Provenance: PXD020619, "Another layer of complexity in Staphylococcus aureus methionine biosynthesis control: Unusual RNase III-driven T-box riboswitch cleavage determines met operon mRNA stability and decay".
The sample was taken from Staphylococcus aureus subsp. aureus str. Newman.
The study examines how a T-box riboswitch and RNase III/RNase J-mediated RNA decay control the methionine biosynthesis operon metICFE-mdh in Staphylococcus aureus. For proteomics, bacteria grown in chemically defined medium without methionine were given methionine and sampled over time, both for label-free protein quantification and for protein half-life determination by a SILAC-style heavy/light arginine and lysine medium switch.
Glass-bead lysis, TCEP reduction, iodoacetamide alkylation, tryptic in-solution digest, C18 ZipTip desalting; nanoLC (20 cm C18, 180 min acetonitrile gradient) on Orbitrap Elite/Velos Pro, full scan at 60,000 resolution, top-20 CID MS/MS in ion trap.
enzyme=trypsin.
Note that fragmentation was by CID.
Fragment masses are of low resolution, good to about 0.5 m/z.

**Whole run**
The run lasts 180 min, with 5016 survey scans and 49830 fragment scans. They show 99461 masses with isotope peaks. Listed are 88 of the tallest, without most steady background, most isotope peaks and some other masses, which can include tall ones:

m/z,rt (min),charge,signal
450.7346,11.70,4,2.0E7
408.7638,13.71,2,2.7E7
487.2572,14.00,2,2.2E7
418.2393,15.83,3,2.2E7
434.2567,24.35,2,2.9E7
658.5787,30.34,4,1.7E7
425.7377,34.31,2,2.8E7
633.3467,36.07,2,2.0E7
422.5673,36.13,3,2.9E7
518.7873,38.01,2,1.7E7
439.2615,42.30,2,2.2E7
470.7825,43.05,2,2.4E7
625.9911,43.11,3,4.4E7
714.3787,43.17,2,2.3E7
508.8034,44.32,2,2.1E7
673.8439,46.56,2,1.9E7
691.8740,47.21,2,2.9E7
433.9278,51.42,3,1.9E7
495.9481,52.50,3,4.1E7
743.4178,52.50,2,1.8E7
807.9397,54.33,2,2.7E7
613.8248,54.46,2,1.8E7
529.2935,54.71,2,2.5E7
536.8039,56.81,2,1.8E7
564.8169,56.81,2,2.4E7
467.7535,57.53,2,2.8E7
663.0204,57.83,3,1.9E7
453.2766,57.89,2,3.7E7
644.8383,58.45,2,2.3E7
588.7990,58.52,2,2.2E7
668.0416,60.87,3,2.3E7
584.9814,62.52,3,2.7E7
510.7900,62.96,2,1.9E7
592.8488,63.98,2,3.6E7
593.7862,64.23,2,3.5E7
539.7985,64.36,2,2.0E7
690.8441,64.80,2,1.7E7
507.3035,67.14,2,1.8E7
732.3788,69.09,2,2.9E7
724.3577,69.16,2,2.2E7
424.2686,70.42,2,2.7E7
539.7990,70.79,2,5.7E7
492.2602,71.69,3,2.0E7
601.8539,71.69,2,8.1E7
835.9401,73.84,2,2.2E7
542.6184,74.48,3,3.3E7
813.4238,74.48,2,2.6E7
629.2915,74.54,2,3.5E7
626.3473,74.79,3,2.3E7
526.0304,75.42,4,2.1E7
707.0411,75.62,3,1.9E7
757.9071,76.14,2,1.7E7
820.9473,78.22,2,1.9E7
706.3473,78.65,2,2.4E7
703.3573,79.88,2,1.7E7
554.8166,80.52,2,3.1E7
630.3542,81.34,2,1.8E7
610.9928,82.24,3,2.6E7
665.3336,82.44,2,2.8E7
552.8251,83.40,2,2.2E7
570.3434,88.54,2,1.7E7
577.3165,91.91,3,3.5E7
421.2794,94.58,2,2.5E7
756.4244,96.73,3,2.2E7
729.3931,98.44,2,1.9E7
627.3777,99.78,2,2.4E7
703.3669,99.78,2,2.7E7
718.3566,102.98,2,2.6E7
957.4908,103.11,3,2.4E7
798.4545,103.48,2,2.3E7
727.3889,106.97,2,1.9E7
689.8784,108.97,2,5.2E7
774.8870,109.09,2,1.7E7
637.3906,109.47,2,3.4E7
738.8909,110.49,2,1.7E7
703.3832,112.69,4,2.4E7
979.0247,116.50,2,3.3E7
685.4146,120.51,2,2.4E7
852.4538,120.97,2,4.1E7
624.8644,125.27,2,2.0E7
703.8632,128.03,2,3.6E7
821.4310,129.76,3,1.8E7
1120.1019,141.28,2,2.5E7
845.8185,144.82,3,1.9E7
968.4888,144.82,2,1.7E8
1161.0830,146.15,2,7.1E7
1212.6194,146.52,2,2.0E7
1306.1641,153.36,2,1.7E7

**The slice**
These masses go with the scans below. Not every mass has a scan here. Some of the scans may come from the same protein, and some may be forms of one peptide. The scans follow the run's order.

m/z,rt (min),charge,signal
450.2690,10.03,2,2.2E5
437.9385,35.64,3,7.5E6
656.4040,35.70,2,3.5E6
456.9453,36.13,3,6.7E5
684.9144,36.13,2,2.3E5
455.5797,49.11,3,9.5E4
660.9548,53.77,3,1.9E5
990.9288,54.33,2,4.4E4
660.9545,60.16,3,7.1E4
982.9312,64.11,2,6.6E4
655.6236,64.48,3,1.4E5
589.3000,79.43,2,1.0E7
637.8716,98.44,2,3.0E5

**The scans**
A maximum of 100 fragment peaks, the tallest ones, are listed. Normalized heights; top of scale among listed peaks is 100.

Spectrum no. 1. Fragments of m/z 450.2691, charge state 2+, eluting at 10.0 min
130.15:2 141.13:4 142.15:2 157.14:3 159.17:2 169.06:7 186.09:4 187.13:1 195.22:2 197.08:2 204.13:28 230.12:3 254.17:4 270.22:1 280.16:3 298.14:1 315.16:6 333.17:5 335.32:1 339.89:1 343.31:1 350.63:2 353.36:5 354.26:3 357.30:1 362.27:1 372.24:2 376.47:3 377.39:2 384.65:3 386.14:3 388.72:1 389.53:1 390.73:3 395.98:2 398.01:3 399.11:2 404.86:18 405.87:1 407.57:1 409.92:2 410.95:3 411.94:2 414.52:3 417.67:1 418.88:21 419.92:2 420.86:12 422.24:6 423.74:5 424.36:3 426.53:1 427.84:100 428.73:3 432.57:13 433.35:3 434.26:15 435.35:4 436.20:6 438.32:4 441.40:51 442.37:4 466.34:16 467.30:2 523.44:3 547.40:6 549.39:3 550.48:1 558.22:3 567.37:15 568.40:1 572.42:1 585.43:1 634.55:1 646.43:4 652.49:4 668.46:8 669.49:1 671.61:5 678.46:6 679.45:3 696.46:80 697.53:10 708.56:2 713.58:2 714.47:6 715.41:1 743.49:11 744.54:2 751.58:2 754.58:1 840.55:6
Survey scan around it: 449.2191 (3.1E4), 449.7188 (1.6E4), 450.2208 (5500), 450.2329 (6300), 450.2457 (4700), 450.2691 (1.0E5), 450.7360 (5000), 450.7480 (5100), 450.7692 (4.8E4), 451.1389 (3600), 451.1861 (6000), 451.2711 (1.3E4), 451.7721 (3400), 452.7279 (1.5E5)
Suggested sequence: RPVITEK(+57.02) - moderate
Peaks accounted for: y1 at 204.13, b2 at 254.17, y2-H2O at 315.16, y2 at 333.17, b3 at 353.36, y3 at 434.26, y3 isotope at 435.35, a4 at 438.32, p-H2O^2 at 441.40, b4 at 466.34, b4 isotope at 467.30, y4 at 547.40, b5-H2O at 549.39, b5-H2O isotope at 550.48, b5 at 567.37, b5 isotope at 568.40, y5 at 646.43, a6 at 668.46, b6-H2O at 678.46, b6 at 696.46, b6 isotope at 697.53, y6 at 743.49, y6 isotope at 744.54

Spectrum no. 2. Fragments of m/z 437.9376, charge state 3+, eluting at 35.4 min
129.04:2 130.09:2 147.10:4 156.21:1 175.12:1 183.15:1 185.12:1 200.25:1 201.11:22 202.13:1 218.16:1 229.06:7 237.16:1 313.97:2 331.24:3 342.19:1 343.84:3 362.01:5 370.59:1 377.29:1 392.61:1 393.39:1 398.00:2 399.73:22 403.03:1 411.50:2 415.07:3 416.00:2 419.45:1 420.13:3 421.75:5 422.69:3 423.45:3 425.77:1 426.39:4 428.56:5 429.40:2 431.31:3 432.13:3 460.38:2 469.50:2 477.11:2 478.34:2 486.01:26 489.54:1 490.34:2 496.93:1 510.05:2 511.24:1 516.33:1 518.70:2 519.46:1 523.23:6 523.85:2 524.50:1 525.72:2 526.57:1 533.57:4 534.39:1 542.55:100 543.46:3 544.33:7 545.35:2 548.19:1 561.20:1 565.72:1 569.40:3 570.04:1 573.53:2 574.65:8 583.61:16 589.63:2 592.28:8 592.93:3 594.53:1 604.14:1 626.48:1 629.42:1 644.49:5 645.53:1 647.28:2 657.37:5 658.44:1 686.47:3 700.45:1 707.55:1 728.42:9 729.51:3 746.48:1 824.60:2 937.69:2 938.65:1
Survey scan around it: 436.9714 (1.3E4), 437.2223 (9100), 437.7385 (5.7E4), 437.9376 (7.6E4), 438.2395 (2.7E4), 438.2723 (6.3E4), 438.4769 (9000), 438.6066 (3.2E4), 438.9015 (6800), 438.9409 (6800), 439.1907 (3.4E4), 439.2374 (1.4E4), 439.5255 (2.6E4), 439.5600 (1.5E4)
Suggested sequence: DILKRPVITEK - very high
Peaks accounted for: y1-H2O at 129.04, y1-NH3 at 130.09, y1 at 147.10, a2 at 201.11, b2 at 229.06, y6^2 at 343.84, y10^3 at 399.73, y7^2 at 421.75, y8^2 at 486.01, y9^2 at 542.55, b10^2 at 583.61, y6 at 686.47

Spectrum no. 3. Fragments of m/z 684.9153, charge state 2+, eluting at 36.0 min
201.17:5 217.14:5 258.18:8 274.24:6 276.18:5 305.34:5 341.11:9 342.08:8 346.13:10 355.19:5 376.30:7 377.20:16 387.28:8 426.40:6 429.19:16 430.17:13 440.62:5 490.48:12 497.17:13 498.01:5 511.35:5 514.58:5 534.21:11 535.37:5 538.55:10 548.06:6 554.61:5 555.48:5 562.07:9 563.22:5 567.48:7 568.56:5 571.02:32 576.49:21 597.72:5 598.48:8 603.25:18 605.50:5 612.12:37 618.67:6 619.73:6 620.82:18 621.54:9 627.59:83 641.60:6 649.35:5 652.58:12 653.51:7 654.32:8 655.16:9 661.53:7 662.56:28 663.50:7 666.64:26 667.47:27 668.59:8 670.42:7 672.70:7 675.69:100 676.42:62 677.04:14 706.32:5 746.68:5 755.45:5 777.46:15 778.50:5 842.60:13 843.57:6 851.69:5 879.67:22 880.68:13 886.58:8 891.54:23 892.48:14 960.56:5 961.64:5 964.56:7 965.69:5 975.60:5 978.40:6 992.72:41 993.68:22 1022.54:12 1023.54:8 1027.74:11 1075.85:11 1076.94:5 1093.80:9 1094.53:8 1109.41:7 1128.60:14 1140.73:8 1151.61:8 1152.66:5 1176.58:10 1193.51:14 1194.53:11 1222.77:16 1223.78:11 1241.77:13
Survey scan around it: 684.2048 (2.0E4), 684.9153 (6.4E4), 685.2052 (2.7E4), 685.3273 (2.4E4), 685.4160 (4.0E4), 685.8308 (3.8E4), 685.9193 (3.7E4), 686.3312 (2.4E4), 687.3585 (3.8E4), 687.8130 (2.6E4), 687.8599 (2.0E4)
Suggested sequence: DILK(+57.02)RPVITEK - high
Peaks accounted for: a2 at 201.17, y2-H2O at 258.18, y2 at 276.18, y3 at 377.20, y4 at 490.48, y9^2 at 571.02, b10^2 at 612.12, y10^2 at 627.59, p-H2O^2 at 675.69, y7 at 842.60, y7 isotope at 843.57, b7 at 879.67, b7 isotope at 880.68, b8-NH3 at 975.60, b8 at 992.72, b8 isotope at 993.68, y8 at 1027.74, b9-H2O at 1075.85, b9-H2O isotope at 1076.94, b9 at 1093.80, y9 at 1140.73, b10 at 1222.77, b10 isotope at 1223.78

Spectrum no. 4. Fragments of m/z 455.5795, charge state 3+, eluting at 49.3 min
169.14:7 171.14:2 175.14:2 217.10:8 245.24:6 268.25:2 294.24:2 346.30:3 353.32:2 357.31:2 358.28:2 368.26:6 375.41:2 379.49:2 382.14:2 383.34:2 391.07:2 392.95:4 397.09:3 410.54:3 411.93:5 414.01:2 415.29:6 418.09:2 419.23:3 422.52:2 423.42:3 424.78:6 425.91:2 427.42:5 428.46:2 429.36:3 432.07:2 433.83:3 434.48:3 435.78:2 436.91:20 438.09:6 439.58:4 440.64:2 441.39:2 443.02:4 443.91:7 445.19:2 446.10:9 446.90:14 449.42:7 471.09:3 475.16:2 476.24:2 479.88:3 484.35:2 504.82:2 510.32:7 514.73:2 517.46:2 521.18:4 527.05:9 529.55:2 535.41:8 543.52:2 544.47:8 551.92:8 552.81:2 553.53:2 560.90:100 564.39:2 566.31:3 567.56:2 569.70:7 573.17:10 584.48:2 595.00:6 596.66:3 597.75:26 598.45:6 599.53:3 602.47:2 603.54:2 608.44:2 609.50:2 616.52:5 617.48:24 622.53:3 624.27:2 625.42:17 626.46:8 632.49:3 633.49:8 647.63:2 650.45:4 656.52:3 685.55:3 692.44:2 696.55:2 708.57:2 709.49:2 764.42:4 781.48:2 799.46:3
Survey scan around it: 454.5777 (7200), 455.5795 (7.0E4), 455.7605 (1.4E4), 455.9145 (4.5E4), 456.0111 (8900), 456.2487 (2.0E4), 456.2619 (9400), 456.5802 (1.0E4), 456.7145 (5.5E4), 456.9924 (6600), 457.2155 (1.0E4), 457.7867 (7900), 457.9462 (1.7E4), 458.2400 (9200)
Suggested sequence: VASVNIMN(+0.98)YKPK - high
Peaks accounted for: b4 at 357.31, y4 at 535.41, b10^2 at 560.90, b6 at 584.48, y10^2 at 597.75, y11^2 at 633.49, y5 at 650.45

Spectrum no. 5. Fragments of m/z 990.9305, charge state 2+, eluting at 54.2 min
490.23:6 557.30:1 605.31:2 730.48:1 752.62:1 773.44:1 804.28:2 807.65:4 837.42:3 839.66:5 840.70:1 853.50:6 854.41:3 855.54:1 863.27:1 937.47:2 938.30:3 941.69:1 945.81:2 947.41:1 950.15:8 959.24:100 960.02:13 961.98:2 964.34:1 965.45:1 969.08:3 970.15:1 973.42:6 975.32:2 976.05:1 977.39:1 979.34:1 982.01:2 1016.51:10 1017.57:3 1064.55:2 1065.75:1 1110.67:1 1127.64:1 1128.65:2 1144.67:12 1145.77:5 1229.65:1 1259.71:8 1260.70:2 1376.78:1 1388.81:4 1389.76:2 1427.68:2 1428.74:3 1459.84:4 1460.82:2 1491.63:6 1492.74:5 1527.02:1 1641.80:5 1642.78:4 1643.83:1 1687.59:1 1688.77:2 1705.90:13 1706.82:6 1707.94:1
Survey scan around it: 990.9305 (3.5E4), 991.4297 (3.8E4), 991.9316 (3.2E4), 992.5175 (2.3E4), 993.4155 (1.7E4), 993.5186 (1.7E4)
Suggested sequence: SSEAM(+15.99)AEDKYTFDVDTR - very high
Peaks accounted for: y4 at 490.23, y13^2 at 804.28, b8 at 837.42, y14^2 at 839.66, y7 at 853.50, y7 isotope at 854.41, y8 at 1016.51, y8 isotope at 1017.57, y9 at 1144.67, y9 isotope at 1145.77, y10 at 1259.71, y10 isotope at 1260.70, y11 at 1388.81, y11 isotope at 1389.76, y12 at 1459.84, y12 isotope at 1460.82, b13 at 1491.63, b13 isotope at 1492.74, b15 at 1705.90, b15 isotope at 1706.82

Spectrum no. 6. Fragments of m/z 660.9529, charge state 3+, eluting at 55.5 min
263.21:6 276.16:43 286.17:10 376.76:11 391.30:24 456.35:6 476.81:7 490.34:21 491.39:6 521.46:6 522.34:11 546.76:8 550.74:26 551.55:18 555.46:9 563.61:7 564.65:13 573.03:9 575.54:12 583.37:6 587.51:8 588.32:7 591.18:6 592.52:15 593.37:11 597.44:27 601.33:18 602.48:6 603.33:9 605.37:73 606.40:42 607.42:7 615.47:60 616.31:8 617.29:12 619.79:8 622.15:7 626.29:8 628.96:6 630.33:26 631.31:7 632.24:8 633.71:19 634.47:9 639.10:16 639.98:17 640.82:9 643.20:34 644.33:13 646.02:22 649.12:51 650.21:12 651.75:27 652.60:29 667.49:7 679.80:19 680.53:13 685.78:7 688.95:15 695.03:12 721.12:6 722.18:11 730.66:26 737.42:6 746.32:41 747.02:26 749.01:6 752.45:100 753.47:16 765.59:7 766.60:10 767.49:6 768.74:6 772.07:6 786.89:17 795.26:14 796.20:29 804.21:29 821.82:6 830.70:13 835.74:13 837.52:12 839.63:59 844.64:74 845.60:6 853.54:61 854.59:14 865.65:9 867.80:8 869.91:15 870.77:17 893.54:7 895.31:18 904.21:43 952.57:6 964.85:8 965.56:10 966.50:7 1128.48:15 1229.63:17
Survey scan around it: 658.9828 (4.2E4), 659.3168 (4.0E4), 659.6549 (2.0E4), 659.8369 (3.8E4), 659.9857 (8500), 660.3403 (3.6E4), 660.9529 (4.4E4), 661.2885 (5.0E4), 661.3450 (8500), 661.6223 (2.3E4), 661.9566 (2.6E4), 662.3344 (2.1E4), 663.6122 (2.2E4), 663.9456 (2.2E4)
The same neutral mass as scan 5, in a different charge state. Recurring here: scan 5's y4, y13^2 and y14^2.
Suggested sequence: SSEAM(+15.99)AEDKYTFDVDTR - very high
Peaks accounted for: y2 or a3 at 276.16, b3-H2O at 286.17, y3 at 391.30, y4 at 490.34, y4 isotope at 491.39, b5 at 522.34, y9^2 at 573.03, y5 at 605.37, b11^2 at 615.47, y10^2 at 630.33, b12-H2O^2 at 679.80, b12^2 at 688.95, y11^2 at 695.03, y12^2 at 730.66, b13-H2O^2 at 737.42, b13^2 at 746.32, y6 at 752.45, y6 isotope at 753.47, b14-H2O^2 at 786.89, b14^2 at 796.20, y13^2 at 804.21, y14^2 at 839.63, b15-H2O^2 at 844.64, y7 or b15^2 at 853.54, y15^2 or b16^2 at 904.21, b9 at 965.56, b9 isotope at 966.50, b10 at 1128.48, b11 at 1229.63

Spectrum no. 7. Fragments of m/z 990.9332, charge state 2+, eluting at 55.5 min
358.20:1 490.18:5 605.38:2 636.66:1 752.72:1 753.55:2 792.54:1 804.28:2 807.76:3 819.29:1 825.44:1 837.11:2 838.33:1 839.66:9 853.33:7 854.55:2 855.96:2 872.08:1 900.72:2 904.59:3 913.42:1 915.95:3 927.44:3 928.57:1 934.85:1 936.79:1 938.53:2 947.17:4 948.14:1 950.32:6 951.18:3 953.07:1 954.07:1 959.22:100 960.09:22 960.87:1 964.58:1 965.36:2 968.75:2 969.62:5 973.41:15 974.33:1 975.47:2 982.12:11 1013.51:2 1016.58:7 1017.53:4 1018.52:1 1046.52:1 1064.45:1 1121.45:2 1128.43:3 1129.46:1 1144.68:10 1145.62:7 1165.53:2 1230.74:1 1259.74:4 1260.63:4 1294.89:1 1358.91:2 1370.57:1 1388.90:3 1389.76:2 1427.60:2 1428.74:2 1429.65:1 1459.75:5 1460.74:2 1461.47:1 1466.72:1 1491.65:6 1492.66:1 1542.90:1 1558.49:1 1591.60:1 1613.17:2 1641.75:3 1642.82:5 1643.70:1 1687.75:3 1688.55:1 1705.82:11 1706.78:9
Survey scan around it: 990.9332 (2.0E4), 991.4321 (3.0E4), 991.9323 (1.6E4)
The same precursor as scan 5. The peaks in common include that scan's b15, y4, y7, y8, y9, y10, y12 and y14^2.
Suggested sequence: SSEAM(+15.99)AEDKYTFDVDTR - very high
Peaks accounted for: y4 at 490.18, y5 at 605.38, y14^2 at 839.66, y7 at 853.33, y16-H2O^2 at 938.53, p-H2O^2 at 982.12, y8 at 1016.58, y8 isotope at 1017.53, b10 at 1128.43, b10 isotope at 1129.46, y9 at 1144.68, y9 isotope at 1145.62, y10 at 1259.74, y10 isotope at 1260.63, y12 at 1459.75, y12 isotope at 1460.74, b13 at 1491.65, b13 isotope at 1492.66, b15-H2O at 1687.75, b15 at 1705.82, b15 isotope at 1706.78

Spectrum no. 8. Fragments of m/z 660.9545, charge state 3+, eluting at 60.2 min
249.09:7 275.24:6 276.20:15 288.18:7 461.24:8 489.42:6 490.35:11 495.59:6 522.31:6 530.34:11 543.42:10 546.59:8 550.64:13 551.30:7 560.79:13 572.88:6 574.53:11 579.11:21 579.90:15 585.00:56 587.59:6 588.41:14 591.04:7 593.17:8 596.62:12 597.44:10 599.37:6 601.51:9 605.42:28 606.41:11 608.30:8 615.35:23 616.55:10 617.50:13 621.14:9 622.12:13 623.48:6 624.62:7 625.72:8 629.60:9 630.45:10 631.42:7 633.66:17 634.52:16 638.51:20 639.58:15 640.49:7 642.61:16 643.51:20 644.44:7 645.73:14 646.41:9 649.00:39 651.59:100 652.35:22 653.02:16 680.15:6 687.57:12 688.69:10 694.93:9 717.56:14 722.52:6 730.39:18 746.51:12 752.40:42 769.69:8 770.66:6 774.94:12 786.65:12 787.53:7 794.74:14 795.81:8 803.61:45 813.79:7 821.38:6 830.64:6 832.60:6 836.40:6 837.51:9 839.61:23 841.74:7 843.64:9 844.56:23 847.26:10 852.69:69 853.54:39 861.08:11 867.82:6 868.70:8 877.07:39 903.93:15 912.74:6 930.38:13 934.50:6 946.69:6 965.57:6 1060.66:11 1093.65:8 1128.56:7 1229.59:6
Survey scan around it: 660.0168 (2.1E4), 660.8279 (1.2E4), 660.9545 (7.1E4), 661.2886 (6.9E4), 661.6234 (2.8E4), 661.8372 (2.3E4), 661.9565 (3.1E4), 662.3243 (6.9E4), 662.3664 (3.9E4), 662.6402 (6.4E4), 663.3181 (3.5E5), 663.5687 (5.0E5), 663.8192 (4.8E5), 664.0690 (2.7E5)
Same neutral mass as scan 5, in a different charge state, but 6 min later. The peaks in common include scan 5's b8, y4 and y14^2.
Suggested sequence: SSEAM(+15.99)AEDKYTFDVDTR - very high
Peaks accounted for: y2 at 276.20, y4 at 490.35, b5 at 522.31, y9^2 at 572.88, y5-NH3 at 588.41, b6 at 593.17, y5 at 605.42, y5 isotope at 606.41, b11^2 at 615.35, y10^2 at 630.45, y11^2 at 694.93, y12^2 at 730.39, b13^2 at 746.51, y6 at 752.40, y13^2 at 803.61, b8 at 837.51, y14^2 at 839.61, b15-H2O^2 at 844.56, y15^2 or b16^2 at 903.93, b9 at 965.57, b10 at 1128.56, b11 at 1229.59

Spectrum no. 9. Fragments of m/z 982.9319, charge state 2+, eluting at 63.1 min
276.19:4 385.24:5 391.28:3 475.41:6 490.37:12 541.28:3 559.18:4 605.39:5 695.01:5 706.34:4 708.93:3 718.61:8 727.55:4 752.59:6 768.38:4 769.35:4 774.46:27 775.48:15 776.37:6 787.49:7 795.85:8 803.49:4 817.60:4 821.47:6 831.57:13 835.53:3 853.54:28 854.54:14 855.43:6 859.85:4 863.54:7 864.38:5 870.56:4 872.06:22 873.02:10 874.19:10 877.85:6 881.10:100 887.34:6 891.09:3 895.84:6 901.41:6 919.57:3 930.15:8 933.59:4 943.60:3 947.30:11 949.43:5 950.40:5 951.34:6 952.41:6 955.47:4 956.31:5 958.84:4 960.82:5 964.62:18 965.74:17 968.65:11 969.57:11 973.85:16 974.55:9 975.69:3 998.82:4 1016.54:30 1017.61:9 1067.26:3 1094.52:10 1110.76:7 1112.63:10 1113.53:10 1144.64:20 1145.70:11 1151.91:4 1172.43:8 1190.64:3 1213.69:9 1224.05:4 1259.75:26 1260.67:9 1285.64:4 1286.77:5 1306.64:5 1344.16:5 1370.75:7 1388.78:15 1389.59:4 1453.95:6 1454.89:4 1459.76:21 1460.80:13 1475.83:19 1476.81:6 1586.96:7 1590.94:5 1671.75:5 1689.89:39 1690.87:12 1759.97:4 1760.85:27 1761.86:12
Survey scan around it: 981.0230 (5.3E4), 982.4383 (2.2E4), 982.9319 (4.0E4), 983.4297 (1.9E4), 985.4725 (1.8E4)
Against scan 6, the neutral mass is about 15.99 Da lighter. Recurring here: that scan's y3, y4, y5, y6 and y11^2. Shifted by that mass, divided by the ion's charge: scan 6's b9 to 949.43, b10 to 1112.63, b11 to 1213.69, y14^2 to 831.57.
Suggested sequence: SSEAMAEDKYTFDVDTR - very high
Peaks accounted for: y3 at 391.28, y4 at 490.37, y5 at 605.39, y11^2 at 695.01, b7 at 706.34, y6 at 752.59, b8-H2O at 803.49, b8 at 821.47, y14^2 at 831.57, y7-H2O at 835.53, y7 at 853.54, y7 isotope at 854.54, b9 at 949.43, p-H2O^2 at 973.85, y8 at 1016.54, y8 isotope at 1017.61, b10-H2O at 1094.52, b10 at 1112.63, y9 at 1144.64, y9 isotope at 1145.70, b11 at 1213.69, y10 at 1259.75, y10 isotope at 1260.67, y11-H2O at 1370.75, y11 at 1388.78, y11 isotope at 1389.59, y12 at 1459.76, y12 isotope at 1460.80, b13 at 1475.83, b13 isotope at 1476.81, y13 at 1590.94, b15-H2O at 1671.75, b15 at 1689.89, b15 isotope at 1690.87

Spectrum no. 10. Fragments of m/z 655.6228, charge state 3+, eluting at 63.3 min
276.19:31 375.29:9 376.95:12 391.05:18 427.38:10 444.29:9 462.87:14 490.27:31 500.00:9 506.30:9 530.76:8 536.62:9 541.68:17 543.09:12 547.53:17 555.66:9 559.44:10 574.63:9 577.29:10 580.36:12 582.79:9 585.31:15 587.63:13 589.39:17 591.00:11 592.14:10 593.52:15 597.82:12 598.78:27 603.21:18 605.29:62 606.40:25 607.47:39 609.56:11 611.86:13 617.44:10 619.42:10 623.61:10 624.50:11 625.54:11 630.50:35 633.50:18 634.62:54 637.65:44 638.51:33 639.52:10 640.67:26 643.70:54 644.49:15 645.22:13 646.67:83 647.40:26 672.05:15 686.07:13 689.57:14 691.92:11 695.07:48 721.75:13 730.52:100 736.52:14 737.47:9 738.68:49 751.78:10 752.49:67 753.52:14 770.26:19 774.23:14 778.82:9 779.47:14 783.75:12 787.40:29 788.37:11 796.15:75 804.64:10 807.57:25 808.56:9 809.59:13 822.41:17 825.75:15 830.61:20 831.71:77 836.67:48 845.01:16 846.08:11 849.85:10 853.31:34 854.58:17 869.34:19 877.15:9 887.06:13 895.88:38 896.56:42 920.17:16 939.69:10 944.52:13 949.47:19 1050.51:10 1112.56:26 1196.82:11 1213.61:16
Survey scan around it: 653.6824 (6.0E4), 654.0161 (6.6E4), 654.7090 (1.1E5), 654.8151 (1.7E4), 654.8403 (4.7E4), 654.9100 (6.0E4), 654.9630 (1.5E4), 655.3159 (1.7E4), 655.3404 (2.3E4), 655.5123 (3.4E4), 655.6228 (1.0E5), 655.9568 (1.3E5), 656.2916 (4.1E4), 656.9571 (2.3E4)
The same neutral mass as scan 9, at another charge and at about the same time. Shared peaks include scan 9's b11, y3, y4, y5, y6, y7, y11^2 and y14^2.
Suggested sequence: SSEAMAEDKYTFDVDTR - very high
Peaks accounted for: y2 at 276.19, b4 at 375.29, y3 at 391.05, y4 at 490.27, b5 at 506.30, b6 at 577.29, y5 at 605.29, y5 isotope at 606.40, b11^2 at 607.47, y10^2 at 630.50, y11^2 at 695.07, y12^2 at 730.52, b13^2 at 738.68, y6 at 752.49, y6 isotope at 753.52, y13^2 at 796.15, y14^2 at 831.71, y7 at 853.31, y15^2 or b16^2 at 895.88, y16^2 at 939.69, b9 at 949.47, b10 at 1112.56, b11 at 1213.61

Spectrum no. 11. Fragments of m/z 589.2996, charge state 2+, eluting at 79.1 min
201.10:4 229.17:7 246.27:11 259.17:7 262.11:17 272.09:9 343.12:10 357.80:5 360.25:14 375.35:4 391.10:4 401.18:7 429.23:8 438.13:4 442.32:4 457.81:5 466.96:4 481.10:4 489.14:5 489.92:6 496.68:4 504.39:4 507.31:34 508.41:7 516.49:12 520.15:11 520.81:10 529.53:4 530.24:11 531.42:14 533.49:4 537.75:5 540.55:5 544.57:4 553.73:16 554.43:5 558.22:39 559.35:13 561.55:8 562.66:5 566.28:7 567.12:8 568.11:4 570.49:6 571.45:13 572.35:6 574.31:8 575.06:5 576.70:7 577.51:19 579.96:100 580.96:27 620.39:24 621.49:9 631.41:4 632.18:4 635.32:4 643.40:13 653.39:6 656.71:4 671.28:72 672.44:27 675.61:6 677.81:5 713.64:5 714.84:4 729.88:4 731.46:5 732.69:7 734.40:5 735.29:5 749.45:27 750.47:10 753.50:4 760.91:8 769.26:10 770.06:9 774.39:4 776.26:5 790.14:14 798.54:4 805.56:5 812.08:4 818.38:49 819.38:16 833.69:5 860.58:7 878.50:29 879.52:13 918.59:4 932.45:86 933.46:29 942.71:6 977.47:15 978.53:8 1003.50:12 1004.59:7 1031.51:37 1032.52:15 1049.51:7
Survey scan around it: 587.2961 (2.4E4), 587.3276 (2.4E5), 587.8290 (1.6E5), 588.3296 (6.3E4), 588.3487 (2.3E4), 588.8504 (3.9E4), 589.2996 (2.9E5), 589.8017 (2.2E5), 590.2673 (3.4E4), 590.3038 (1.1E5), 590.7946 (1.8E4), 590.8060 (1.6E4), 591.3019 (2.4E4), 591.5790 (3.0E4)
Suggested sequence: unassigned

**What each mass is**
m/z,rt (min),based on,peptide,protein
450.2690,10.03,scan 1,RPVITEK(+57.02) (uncertain),"rplW, if the peptide is right"
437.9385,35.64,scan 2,DILKRPVITEK,rplW
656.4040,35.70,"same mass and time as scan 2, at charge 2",DILKRPVITEK,rplW
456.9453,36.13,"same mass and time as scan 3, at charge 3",DILK(+57.02)RPVITEK,rplW
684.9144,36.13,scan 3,DILK(+57.02)RPVITEK,rplW
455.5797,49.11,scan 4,VASVNIMN(+0.98)YKPK,rplW
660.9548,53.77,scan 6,SSEAM(+15.99)AEDKYTFDVDTR,rplW
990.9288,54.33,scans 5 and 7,SSEAM(+15.99)AEDKYTFDVDTR,rplW
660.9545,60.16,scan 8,SSEAM(+15.99)AEDKYTFDVDTR,rplW
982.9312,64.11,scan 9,SSEAMAEDKYTFDVDTR,rplW
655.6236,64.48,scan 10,SSEAMAEDKYTFDVDTR,rplW
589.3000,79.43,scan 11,no label,-
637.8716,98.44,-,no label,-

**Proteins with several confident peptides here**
- Scans 2, 3, 4, 5, 6, 7, 8, 9 and 10: 3 peptides of Large ribosomal subunit protein uL23 (rplW, A6QJ90). These scans cover residues 5-32 and 50-61 of its 91 residues. Scan 1 may belong here too.